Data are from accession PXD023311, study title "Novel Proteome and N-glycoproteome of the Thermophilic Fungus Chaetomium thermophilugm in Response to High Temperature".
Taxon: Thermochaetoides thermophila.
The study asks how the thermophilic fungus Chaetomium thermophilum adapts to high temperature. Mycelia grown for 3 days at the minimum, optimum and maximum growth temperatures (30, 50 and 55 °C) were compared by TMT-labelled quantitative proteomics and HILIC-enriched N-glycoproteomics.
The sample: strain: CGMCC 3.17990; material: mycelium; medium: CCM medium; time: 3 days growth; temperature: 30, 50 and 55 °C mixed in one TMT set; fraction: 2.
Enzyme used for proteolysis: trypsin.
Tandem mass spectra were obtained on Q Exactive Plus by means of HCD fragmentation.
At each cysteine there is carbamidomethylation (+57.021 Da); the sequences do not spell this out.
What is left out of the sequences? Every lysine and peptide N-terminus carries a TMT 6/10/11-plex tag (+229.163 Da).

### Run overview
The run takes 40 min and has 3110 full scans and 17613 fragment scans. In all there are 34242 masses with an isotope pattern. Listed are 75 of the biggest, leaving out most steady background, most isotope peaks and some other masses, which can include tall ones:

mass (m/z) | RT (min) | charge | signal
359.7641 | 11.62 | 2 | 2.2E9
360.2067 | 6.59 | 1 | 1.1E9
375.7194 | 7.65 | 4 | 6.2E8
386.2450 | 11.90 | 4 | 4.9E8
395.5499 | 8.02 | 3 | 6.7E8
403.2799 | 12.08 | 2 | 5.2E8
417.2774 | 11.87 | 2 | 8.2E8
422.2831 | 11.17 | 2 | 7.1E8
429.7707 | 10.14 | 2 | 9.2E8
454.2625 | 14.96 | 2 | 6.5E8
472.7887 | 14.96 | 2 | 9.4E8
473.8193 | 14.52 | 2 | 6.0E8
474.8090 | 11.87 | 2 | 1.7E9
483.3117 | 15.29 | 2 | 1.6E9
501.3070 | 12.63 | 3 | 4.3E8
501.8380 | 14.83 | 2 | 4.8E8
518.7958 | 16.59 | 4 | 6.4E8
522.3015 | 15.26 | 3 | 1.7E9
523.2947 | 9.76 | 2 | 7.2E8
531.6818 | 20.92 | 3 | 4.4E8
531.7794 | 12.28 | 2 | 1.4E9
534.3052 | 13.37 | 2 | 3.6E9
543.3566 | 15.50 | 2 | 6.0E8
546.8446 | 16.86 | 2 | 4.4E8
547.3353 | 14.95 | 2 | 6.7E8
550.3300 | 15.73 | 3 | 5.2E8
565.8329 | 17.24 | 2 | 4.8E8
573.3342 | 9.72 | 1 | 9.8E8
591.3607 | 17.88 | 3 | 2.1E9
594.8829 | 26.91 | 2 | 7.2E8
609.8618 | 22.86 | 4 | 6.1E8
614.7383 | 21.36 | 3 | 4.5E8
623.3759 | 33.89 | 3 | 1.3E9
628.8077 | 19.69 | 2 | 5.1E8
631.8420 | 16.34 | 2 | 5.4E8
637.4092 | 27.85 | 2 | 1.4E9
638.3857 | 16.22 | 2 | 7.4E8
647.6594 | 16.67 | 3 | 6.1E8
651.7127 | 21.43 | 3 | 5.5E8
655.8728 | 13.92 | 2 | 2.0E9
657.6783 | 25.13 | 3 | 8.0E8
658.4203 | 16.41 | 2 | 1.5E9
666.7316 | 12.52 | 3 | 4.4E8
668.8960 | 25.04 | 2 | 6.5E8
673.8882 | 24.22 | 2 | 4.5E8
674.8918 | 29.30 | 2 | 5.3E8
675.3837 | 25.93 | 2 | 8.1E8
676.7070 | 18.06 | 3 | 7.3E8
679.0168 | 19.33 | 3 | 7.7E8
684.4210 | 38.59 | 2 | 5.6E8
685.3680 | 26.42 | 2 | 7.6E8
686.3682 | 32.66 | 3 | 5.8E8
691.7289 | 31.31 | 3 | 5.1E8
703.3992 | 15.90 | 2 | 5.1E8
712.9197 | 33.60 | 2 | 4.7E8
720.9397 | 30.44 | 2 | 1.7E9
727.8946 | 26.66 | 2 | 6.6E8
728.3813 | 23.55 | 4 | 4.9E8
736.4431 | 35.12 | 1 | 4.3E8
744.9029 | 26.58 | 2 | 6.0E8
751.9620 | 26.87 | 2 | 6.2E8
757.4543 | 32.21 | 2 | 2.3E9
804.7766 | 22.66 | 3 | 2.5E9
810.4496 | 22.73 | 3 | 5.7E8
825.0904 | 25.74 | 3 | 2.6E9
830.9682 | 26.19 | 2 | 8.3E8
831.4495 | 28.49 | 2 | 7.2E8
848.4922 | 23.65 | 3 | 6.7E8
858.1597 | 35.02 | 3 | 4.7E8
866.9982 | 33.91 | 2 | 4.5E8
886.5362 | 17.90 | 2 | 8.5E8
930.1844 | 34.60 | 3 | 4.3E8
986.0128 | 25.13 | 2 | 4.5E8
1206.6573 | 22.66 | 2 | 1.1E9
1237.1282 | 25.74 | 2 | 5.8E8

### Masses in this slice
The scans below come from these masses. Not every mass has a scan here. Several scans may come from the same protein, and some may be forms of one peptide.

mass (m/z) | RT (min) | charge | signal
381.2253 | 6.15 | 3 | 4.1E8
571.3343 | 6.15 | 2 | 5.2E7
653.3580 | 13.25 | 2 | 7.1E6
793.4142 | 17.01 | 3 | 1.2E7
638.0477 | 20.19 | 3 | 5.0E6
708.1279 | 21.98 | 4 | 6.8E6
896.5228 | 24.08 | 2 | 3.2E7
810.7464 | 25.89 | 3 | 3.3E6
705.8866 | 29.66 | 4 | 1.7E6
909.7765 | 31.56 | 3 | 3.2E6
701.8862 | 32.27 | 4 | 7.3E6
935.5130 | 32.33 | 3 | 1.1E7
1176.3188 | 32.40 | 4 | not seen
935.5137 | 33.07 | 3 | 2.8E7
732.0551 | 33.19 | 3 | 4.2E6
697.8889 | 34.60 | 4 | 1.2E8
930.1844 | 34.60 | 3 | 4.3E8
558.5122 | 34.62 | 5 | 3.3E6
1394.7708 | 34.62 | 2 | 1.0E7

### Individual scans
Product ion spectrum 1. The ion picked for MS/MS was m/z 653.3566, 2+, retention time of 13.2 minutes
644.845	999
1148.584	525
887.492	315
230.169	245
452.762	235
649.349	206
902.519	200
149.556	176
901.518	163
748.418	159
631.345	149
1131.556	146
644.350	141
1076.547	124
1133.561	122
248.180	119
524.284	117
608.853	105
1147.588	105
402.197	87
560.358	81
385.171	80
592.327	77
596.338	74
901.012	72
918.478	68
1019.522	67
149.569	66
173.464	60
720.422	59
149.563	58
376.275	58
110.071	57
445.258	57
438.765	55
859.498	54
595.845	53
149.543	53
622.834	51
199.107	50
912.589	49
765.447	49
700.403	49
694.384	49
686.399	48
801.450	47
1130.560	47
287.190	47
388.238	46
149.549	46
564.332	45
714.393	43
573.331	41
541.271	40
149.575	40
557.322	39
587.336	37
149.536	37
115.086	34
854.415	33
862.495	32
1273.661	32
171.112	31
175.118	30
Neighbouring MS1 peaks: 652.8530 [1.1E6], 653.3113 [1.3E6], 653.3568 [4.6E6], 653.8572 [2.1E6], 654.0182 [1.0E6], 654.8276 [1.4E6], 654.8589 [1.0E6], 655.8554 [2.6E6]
Labelled peaks:
mz,ion
171.112,int(PT-CO)
199.107,int(PT)
230.169,cleaved tag
287.190,b1
385.171,y4-NH3
388.238,b2
402.197,y4
445.258,b3
452.762,b7++
541.271,y5-NH3
564.332,a4
587.336,b10++
592.327,b4
644.350,precursor-H2O++
644.845,precursor-NH3++
649.349,b5
714.393,y7
720.422,a6
748.418,b6
887.492,b7-NH3
918.478,y9
1019.522,y10
ID: GTGFGVRPTAN
Est. probability: 0.99

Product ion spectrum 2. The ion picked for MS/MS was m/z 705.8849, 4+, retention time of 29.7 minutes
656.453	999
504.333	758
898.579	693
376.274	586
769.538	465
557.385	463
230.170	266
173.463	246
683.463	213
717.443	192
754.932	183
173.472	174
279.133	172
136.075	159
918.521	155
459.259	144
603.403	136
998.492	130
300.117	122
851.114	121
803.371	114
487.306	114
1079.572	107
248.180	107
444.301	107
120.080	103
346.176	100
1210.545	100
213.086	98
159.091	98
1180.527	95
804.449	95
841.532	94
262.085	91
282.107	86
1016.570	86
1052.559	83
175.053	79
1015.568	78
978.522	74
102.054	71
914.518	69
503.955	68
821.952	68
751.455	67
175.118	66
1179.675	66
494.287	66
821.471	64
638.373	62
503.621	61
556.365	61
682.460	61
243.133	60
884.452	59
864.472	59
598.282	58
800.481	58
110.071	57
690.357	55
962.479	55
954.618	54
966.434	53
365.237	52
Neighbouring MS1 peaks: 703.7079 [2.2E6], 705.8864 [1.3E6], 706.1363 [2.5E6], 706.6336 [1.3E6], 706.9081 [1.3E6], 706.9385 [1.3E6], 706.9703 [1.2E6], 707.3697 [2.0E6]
Labelled peaks:
mz,ion
102.054,Imm-E
213.086,int(PD)
230.170,cleaved tag
243.133,int(IE)
262.085,int(NM[+15.9949])
282.107,int(PDS-H2O)
300.117,int(PDS)
376.274,y1
444.301,b2
487.306,y2-NH3
504.333,y2
557.385,b3
598.282,int(PDSLAN)
603.403,y3
656.453,b4
717.443,y4
769.538,b5
800.481,y5-CH4SO
864.472,y5
898.579,b6
914.518,y6-CH4SO
978.522,y6
1015.568,y7-CH4SO
1016.570,y7-CH4SO isotope
1079.572,y7
1179.675,b9-H2O
ID: TILVIEPDSLANM[+15.9949]VTNM[+15.9949]NVQK
Est. probability: 0.99

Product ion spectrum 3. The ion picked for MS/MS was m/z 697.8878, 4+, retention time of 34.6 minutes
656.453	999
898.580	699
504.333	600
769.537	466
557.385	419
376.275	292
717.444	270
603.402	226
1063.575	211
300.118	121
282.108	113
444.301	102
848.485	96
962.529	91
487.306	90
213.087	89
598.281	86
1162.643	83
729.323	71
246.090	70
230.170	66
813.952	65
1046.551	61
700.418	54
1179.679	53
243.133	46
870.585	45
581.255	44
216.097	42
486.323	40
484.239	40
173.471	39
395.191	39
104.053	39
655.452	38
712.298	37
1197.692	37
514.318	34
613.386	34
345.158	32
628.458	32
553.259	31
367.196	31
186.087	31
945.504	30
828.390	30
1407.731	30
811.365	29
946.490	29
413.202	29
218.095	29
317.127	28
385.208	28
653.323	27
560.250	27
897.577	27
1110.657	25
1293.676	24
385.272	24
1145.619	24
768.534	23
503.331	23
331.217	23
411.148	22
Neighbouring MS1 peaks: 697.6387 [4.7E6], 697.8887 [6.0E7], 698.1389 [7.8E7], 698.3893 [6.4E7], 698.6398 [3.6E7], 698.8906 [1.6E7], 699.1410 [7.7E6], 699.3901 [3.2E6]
Against scan 2, the neutral mass is about 31.99 Da lighter. The peaks in common include that scan's b3, b4, b5, b6, y1, y2, y3 and y4.
Labelled peaks:
mz,ion
104.053,Imm-M
186.087,int(AN)
213.087,int(PD)
216.097,int(TN)
218.095,int(NM-CO)
230.170,cleaved tag
243.133,int(IE)
246.090,int(NM)
282.108,int(PDS-H2O)
300.118,int(PDS)
317.127,int(ANM)
331.217,b1
345.158,int(NMV)
376.275,y1
413.202,int(PDSL)
444.301,b2
484.239,int(PDSLA)
486.323,y2-H2O
487.306,y2-NH3
504.333,y2
557.385,b3
598.281,int(PDSLAN)
603.402,y3
628.458,a4
656.453,b4
700.418,y4-NH3
717.444,y4
769.537,b5
848.485,y5
870.585,a6
898.580,b6
945.504,y6-NH3
962.529,y6
1046.551,y7-NH3
1063.575,y7
1110.657,b8
1145.619,y8-NH3
1162.643,y8
1179.679,b9-H2O
1197.692,b9
1293.676,y9
1407.731,y10
ID: TILVIEPDSLANMVTNMNVQK
Est. probability: 0.99

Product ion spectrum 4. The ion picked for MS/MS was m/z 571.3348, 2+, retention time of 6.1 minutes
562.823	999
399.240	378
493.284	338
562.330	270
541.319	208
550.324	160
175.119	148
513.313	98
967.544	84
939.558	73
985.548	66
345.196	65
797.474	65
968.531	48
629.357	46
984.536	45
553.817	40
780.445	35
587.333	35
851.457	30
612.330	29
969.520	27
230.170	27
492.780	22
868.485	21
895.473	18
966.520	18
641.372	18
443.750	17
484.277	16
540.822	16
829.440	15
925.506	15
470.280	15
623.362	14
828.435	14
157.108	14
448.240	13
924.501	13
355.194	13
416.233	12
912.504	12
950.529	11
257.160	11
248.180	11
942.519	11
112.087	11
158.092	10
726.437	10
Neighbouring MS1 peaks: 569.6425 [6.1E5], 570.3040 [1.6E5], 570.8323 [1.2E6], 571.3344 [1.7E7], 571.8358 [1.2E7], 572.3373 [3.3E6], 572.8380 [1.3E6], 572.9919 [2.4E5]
Labelled peaks:
mz,ion
112.087,Imm-R-NH3
157.108,y1-H2O
158.092,y1-NH3
175.119,y1
230.170,cleaved tag
257.160,y5++
345.196,b1
355.194,b5-NH3++
399.240,y8++
416.233,b2
484.277,b8++
513.313,y5
562.330,precursor-H2O++
562.823,precursor-NH3++
612.330,b4-NH3
629.357,b4
726.437,y7
780.445,y8-NH3
797.474,y8
851.457,b7-NH3
868.485,b7
939.558,a8
950.529,b8-NH3
967.544,b8
ID: DAGRPAAVR
Est. probability: 0.98

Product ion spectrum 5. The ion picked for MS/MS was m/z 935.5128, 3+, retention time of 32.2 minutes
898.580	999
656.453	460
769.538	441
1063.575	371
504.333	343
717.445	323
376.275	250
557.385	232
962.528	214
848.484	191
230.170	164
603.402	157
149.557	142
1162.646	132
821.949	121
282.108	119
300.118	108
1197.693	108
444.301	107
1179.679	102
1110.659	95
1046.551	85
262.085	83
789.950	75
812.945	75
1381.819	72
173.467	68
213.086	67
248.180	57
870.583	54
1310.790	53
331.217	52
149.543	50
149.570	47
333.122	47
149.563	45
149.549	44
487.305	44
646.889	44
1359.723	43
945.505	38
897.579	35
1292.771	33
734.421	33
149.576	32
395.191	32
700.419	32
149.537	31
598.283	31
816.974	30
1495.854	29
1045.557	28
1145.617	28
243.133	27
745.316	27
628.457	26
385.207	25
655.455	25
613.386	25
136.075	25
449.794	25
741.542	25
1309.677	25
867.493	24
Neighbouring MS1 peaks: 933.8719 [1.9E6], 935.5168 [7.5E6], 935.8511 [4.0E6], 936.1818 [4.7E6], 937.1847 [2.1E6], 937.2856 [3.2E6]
Against scan 2, this peptide measures about 15.99 Da lighter. Recurring here: that scan's b3, b4, b5, b6, y1, y2, y3 and y4. Shifted by that mass: scan 2's y5 to 848.484, y6 to 962.528, y7 to 1063.575.
Labelled peaks:
mz,ion
213.086,int(PD)
230.170,cleaved tag
243.133,int(IE)
262.085,int(NM[+15.9949])
282.108,int(PDS-H2O)
300.118,int(PDS)
331.217,b1
333.122,int(ANM[+15.9949])
376.275,y1
444.301,b2
487.305,y2-NH3
504.333,y2
557.385,b3
598.283,int(PDSLAN)
603.402,y3
628.457,a4
656.453,b4
700.419,y4-NH3
717.445,y4
741.542,a5
769.538,b5
848.484,y5
870.583,a6
898.580,b6
945.505,y6-NH3
962.528,y6
1045.557,y7-H2O
1046.551,y7-NH3
1063.575,y7
1110.659,b8
1145.617,y8-NH3
1162.646,y8
1179.679,b9-H2O
1197.693,b9
1292.771,b10-H2O
1309.677,y9
1359.723,y10-CH4SO
1381.819,b11
1495.854,b12
ID: TILVIEPDSLANM[+15.9949]VTNMNVQK
Est. probability: 0.99

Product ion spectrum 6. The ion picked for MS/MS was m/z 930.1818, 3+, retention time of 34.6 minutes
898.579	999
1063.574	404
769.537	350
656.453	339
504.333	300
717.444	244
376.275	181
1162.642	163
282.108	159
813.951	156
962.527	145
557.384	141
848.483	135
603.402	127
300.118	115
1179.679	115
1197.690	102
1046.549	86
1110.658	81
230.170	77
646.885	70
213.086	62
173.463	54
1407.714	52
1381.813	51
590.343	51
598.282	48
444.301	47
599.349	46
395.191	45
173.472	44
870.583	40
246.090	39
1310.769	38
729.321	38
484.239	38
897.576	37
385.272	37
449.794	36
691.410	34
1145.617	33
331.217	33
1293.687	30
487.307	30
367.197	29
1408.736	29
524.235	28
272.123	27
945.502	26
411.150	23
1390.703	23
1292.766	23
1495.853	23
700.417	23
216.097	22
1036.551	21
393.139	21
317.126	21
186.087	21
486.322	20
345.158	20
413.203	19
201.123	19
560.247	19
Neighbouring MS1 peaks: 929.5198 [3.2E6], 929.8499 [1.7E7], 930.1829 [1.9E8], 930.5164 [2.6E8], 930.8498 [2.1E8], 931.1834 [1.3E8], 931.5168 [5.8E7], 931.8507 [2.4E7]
Same neutral mass as scan 3, in a different charge state and at about the same time. Recurring here: scan 3's y3, y4, y5, y6, y7, y8, y9 and y10.
Labelled peaks:
mz,ion
186.087,int(AN)
201.123,int(SL)
213.086,int(PD)
216.097,int(TN)
230.170,cleaved tag
246.090,int(NM)
282.108,int(PDS-H2O)
300.118,int(PDS)
317.126,int(ANM)
331.217,b1
345.158,int(NMV)
376.275,y1
413.203,int(PDSL)
444.301,b2
484.239,int(PDSLA)
486.322,y2-H2O
487.307,y2-NH3
504.333,y2
557.384,b3
598.282,int(PDSLAN)
603.402,y3
656.453,b4
700.417,y4-NH3
717.444,y4
769.537,b5
848.483,y5
870.583,a6
898.579,b6
945.502,y6-NH3
962.527,y6
1046.549,y7-NH3
1063.574,y7
1110.658,b8
1145.617,y8-NH3
1162.642,y8
1179.679,b9-H2O
1197.690,b9
1292.766,b10-H2O
1293.687,y9
1310.769,b10
1381.813,b11
1390.703,y10-NH3
1407.714,y10
1495.853,b12
ID: TILVIEPDSLANMVTNMNVQK
Est. probability: 0.99

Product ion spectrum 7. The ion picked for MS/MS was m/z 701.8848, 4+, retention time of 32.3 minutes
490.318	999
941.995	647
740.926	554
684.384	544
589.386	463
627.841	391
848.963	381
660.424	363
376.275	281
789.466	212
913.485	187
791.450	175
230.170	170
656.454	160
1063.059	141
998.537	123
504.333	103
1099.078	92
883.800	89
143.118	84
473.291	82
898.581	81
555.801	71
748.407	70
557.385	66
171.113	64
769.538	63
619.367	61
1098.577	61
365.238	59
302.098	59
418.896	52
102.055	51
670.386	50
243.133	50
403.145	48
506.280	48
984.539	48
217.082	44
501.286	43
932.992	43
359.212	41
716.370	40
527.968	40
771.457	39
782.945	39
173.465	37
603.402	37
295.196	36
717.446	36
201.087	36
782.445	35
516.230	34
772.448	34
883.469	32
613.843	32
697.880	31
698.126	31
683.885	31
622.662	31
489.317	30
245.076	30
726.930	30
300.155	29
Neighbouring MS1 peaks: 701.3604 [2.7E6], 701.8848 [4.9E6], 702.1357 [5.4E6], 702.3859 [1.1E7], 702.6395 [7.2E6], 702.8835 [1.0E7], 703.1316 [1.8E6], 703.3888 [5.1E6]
The same neutral mass as scan 5, at another charge and at about the same time. A modification may sit on another residue here, which would move the fragments between the two sites. The peaks in common include scan 5's b3, b4, b5, b6, y1, y2, y3 and y4.
Labelled peaks:
mz,ion
102.055,Imm-E
230.170,cleaved tag
376.275,y1
504.333,y2
557.385,b3
603.402,y3
656.454,b4
717.446,y4
769.538,b5
898.581,b6
ID: TILVIEPDSLANMVTNM[+15.9949]NVQK
Est. probability: 0.70
Other contenders: TILVIEPDSLANM[+15.9949]VTNMNVQK (0.20)

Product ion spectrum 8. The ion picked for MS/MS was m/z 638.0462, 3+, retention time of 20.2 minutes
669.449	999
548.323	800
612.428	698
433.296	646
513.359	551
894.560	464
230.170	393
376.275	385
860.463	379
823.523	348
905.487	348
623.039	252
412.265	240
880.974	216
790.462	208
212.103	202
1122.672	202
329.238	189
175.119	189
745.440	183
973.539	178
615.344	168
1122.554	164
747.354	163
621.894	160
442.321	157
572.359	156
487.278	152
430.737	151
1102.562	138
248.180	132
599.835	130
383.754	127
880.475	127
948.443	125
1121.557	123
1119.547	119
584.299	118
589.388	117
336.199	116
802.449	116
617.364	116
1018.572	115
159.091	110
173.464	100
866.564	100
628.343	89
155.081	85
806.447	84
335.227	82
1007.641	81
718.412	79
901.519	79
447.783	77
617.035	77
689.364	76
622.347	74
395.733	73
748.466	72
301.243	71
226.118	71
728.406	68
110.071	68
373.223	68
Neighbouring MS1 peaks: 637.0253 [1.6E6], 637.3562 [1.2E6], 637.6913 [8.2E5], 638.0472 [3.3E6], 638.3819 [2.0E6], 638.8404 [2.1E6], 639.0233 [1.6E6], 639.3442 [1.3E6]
Labelled peaks: no assignments
ID: unassigned

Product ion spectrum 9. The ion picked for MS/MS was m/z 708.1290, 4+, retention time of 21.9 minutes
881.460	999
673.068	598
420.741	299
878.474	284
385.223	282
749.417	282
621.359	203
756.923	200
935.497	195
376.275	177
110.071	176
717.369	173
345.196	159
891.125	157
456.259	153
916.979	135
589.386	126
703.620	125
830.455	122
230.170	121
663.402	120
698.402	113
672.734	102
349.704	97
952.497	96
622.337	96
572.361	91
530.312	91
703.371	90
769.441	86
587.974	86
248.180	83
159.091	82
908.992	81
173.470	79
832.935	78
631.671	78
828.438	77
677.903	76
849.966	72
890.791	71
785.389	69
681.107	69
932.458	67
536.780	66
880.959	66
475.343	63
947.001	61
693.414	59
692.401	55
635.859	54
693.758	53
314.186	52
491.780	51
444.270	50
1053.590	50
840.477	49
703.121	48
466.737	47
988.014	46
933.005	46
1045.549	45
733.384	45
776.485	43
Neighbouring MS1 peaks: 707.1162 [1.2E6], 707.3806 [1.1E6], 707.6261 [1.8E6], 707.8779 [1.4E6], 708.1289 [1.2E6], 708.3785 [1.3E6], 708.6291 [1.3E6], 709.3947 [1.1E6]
Labelled peaks:
mz,ion
110.071,Imm-H
159.091,Imm-W
230.170,cleaved tag
345.196,b1
376.275,y1
444.270,b4++
475.343,y2
536.780,y6++
572.361,y3-NH3
589.386,y3
631.671,b13+++
635.859,b8++
692.401,b9++
703.121,precursor-H2O++++
703.371,precursor-NH3++++
703.620,precursor-NH3++++ isotope
749.417,y4
756.923,b10++
828.438,y17+++
849.966,b11++
878.474,b12++
935.497,y5
947.001,b13++
ID: N[+0.9840]GKQPTGQLEWGHWCNVK selected as M+2
Est. probability: 0.90

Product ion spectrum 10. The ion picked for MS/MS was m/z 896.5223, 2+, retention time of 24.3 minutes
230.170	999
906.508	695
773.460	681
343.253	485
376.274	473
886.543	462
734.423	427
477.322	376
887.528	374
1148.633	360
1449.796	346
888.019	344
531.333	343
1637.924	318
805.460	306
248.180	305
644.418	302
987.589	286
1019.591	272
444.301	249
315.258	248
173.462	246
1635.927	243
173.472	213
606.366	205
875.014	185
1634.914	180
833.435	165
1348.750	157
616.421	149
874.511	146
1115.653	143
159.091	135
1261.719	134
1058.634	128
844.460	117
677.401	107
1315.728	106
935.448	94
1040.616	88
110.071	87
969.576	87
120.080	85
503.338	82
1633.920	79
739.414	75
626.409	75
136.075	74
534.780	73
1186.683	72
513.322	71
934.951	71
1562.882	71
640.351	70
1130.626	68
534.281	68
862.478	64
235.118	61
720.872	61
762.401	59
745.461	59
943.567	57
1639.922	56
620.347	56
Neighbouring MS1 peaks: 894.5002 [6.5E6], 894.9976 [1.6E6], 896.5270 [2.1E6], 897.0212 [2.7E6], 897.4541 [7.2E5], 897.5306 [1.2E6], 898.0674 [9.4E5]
Labelled peaks:
mz,ion
230.170,cleaved tag
315.258,a1
343.253,b1
376.274,y1
444.301,b2
477.322,y2
503.338,a3
513.322,b3-H2O
531.333,b3
606.366,y3
616.421,a4
626.409,b4-H2O
644.418,b4
677.401,y4
734.423,y5
745.461,a5
773.460,b5
805.460,y6
886.543,b6
887.528,precursor-H2O++
888.019,precursor-NH3++
906.508,y7
969.576,b7-H2O
987.589,b7
1019.591,y8
1040.616,b8-H2O
1058.634,b8
1115.653,b9
1130.626,y9-H2O
1148.633,y9
1186.683,b10
1261.719,y10
1315.728,b11
1348.750,y11
1449.796,y12
ID: ITSIEITAGAETK
Est. probability: 0.99

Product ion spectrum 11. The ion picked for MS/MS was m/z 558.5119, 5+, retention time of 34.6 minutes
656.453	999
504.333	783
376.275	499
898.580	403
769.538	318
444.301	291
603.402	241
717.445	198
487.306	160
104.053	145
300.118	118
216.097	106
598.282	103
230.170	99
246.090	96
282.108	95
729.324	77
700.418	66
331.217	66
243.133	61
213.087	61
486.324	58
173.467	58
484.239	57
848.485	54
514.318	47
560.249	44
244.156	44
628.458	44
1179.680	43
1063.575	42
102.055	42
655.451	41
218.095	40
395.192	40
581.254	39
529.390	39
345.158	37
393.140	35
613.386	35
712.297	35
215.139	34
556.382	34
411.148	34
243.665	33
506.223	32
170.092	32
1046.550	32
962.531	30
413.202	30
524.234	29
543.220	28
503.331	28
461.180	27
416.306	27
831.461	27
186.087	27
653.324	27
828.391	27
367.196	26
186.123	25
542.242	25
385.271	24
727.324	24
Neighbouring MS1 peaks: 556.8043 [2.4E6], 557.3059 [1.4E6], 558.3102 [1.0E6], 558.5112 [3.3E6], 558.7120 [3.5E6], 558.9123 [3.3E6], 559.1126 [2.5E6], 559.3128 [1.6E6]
Same neutral mass as scan 6, in a different charge state and at about the same time. The peaks in common include scan 6's b6, y1, y2, y3, y4, y5, y6 and y7.
Labelled peaks:
mz,ion
102.055,Imm-E
104.053,Imm-M
186.087,int(AN)
213.087,int(PD)
215.139,int(IE-CO)
216.097,int(TN)
218.095,int(NM-CO)
230.170,cleaved tag
243.133,int(IE)
244.156,y2-NH3++
246.090,int(NM)
282.108,int(PDS-H2O)
300.118,int(PDS)
331.217,b1
345.158,int(NMV)
376.275,y1
413.202,int(PDSL)
416.306,a2
444.301,b2
461.180,int(TNMN)
484.239,int(PDSLA)
486.324,y2-H2O
487.306,y2-NH3
504.333,y2
529.390,a3
598.282,int(PDSLAN)
603.402,y3
628.458,a4
656.453,b4
700.418,y4-NH3
717.445,y4
769.538,b5
831.461,y5-NH3
848.485,y5
898.580,b6
962.531,y6
1046.550,y7-NH3
1063.575,y7
1179.680,b9-H2O
ID: TILVIEPDSLANMVTNMNVQK
Est. probability: 0.99

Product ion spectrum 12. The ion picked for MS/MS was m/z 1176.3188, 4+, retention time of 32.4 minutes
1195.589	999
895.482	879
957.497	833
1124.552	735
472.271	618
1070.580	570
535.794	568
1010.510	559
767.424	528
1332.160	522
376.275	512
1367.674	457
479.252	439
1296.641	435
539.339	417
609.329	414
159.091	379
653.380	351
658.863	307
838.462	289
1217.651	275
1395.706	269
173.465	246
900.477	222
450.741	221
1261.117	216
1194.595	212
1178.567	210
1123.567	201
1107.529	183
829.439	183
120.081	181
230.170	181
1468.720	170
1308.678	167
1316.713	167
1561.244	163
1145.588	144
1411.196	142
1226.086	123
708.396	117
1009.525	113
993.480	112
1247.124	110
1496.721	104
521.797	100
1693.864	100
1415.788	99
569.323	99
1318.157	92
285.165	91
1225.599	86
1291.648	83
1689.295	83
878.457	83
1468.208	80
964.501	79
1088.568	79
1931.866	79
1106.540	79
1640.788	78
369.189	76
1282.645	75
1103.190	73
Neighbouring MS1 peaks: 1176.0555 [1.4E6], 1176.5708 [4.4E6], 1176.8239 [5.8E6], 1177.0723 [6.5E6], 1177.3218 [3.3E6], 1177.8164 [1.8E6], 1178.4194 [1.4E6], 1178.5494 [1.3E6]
Labelled peaks:
mz,ion
120.081,Imm-F
159.091,Imm-W
230.170,cleaved tag
369.189,int(PDR)
376.275,y1
472.271,b3
539.339,y2
569.323,b4
653.380,y3
767.424,y4
829.439,b6
838.462,y5
878.457,y6-NH3
895.482,y6
900.477,b7
957.497,b8
993.480,y7-NH3
1010.510,y7
1070.580,b9
1107.529,y8-NH3
1124.552,y8
1145.588,b19++
1178.567,y9-NH3
1195.589,y9
1217.651,b10
1225.599,b20++
1261.117,b21++
1291.648,y10-NH3
1296.641,b22++
1308.678,y10
1316.713,b11
1332.160,b23++
1367.674,b24++
1395.706,y11
1411.196,b25++
1415.788,b12
1468.208,b26++
1468.720,b26++ isotope
1496.721,b27++
1561.244,b28++
1689.295,b30-NH3++
1693.864,b14
ID: GANPPYAGIFVVYDLPDRDCAAAASNGEWSIANN[+0.9840]GANNYK
Est. probability: 0.98

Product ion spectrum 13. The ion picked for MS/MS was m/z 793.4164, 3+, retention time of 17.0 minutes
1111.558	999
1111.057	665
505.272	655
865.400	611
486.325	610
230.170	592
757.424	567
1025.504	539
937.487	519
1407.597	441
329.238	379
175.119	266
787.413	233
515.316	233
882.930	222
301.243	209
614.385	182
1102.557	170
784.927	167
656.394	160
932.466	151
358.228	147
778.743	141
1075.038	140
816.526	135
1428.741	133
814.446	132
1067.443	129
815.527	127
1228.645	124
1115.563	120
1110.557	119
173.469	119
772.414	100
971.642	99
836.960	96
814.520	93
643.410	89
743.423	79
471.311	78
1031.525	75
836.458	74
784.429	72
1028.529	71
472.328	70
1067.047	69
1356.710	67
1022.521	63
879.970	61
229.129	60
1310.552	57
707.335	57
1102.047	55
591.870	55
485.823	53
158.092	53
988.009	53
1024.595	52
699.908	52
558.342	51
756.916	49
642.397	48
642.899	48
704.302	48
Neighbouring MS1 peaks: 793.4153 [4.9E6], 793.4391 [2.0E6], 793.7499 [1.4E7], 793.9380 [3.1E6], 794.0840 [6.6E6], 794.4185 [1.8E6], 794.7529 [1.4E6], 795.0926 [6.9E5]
Labelled peaks:
mz,ion
158.092,y1-NH3
175.119,y1
229.129,y2-NH3
230.170,cleaved tag
301.243,a1
329.238,b1
486.325,b4++
505.272,y5
515.316,b2
591.870,b7++
614.385,b3
643.410,int(WVK)
656.394,b8++
699.908,b9++
704.302,y15++
707.335,y7
757.424,b10++
787.413,precursor-H2O+++
836.458,b12++
836.960,b12++ isotope
865.400,y9
879.970,b13++
882.930,y16++
932.466,y17++
937.487,b14++
971.642,b4
988.009,b15++
1022.521,b16-H2O++
1025.504,y18++
1031.525,b16++
1067.047,b17++
1102.557,b18++
1310.552,y14
1407.597,y15
ID: VWVKPGGESDGTSDTSAAR
Est. probability: 0.99

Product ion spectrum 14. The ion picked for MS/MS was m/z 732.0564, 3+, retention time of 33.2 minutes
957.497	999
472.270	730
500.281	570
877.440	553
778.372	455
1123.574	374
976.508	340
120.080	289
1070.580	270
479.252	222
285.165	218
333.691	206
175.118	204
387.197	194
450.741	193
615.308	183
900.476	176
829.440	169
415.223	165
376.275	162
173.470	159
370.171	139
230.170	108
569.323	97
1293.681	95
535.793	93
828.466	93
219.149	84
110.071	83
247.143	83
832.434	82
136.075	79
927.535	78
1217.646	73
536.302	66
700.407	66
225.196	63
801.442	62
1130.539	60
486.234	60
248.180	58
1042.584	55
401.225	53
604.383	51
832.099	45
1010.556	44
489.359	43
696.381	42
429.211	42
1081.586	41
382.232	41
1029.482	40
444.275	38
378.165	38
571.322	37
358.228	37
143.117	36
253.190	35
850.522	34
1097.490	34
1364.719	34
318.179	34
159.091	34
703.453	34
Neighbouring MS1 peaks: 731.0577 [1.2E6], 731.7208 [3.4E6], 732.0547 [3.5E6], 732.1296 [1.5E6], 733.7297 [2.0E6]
Labelled peaks:
mz,ion
120.080,Imm-F
136.075,Imm-Y
175.118,y1
219.149,int(FV-CO)
230.170,cleaved tag
247.143,int(FV)
318.179,int(GIF)
358.228,b2
370.171,y3-NH3
378.165,int(VYD)
387.197,y3
429.211,int(PPYA)
444.275,a3
472.270,b3
486.234,int(PPYAG)
500.281,y4
569.323,b4
615.308,y5
778.372,y6
801.442,a6
829.440,b6
877.440,y7
900.476,b7
957.497,b8
976.508,y8
1042.584,a9
1070.580,b9
1123.574,y9
1217.646,b10
1293.681,y11
1364.719,y12
ID: GANPPYAGIFVVYDLPDR selected as M+1
Est. probability: 0.99

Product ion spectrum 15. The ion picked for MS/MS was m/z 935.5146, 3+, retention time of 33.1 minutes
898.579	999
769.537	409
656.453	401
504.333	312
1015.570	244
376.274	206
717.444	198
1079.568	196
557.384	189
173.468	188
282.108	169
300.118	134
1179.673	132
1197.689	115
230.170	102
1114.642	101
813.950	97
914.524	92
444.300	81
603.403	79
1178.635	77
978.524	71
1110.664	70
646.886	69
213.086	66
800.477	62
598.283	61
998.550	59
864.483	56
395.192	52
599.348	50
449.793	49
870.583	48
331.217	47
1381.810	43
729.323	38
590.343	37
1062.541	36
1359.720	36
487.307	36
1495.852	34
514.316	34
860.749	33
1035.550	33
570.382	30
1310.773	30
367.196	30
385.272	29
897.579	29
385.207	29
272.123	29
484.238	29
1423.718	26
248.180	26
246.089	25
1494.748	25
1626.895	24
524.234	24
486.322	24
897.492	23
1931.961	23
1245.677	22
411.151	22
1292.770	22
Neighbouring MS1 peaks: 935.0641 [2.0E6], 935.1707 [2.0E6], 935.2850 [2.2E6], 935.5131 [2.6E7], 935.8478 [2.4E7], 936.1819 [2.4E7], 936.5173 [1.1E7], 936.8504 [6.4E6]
The same precursor as scan 5. A modification may sit on another residue here, which would move the fragments between the two sites. Recurring here: that scan's b8, b9, b11, b12, y1, y2, y3 and y4.
Labelled peaks:
mz,ion
213.086,int(PD)
230.170,cleaved tag
246.089,int(NM)
282.108,int(PDS-H2O)
300.118,int(PDS)
331.217,b1
376.274,y1
444.300,b2
484.238,int(PDSLA)
486.322,y2-H2O
487.307,y2-NH3
504.333,y2
557.384,b3
598.283,int(PDSLAN)
603.403,y3
656.453,b4
717.444,y4
769.537,b5
800.477,y5-CH4SO
864.483,y5
870.583,a6
898.579,b6
914.524,y6-CH4SO
978.524,y6
1015.570,y7-CH4SO
1062.541,y7-NH3
1079.568,y7
1110.664,b8
1114.642,y8-CH4SO
1178.635,y8
1179.673,b9-H2O
1197.689,b9
1245.677,y9-CH4SO
1292.770,b10-H2O
1310.773,b10
1359.720,y10-CH4SO
1381.810,b11
1423.718,y10
1494.748,y11
1495.852,b12
1626.895,b13
ID: TILVIEPDSLANMVTNM[+15.9949]NVQK
Est. probability: 0.99

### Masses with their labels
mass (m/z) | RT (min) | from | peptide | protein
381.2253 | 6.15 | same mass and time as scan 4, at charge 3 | DAGRPAAVR | Glucanase (G0SD43)
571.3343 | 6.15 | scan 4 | DAGRPAAVR | Glucanase (G0SD43)
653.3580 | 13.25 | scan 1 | GTGFGVRPTAN | Glucanase (G0SD43)
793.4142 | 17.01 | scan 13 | VWVKPGGESDGTSDTSAAR | Glucanase (G0SD43)
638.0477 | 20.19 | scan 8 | unassigned | -
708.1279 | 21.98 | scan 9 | N[+0.9840]GKQPTGQLEWGHWCNVK selected as M+2 | Glucanase (G0SD43)
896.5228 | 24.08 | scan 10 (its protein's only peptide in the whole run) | ITSIEITAGAETK | RNA recognition motif-containing protein (G0S940) (rests on one peptide)
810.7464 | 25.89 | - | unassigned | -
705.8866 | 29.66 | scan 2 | TILVIEPDSLANM[+15.9949]VTNM[+15.9949]NVQK | Glucanase (G0SD43)
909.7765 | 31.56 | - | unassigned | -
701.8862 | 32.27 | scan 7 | TILVIEPDSLANMVTNM[+15.9949]NVQK (site uncertain) | Glucanase (G0SD43)
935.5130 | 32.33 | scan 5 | TILVIEPDSLANM[+15.9949]VTNMNVQK | Glucanase (G0SD43)
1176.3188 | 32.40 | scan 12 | GANPPYAGIFVVYDLPDRDCAAAASNGEWSIANN[+0.9840]GANNYK | Glucanase (G0SD43)
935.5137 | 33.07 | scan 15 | TILVIEPDSLANMVTNM[+15.9949]NVQK | Glucanase (G0SD43)
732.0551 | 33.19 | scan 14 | GANPPYAGIFVVYDLPDR selected as M+1 | Glucanase (G0SD43)
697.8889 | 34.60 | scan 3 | TILVIEPDSLANMVTNMNVQK | Glucanase (G0SD43)
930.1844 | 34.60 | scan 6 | TILVIEPDSLANMVTNMNVQK | Glucanase (G0SD43)
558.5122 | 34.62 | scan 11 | TILVIEPDSLANMVTNMNVQK | Glucanase (G0SD43)
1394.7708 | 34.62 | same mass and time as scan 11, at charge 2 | TILVIEPDSLANMVTNMNVQK | Glucanase (G0SD43)

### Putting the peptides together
- Scans 1, 2, 3, 4, 5, 6, 7, 9, 11, 12, 13, 14 and 15: 7 peptides of Glucanase (CTHT_0050750, G0SD43, Chaetomium thermophilum). These scans cover residues 188-227, 245-265, 320-328, 384-412 and 422-440 of its 476 residues.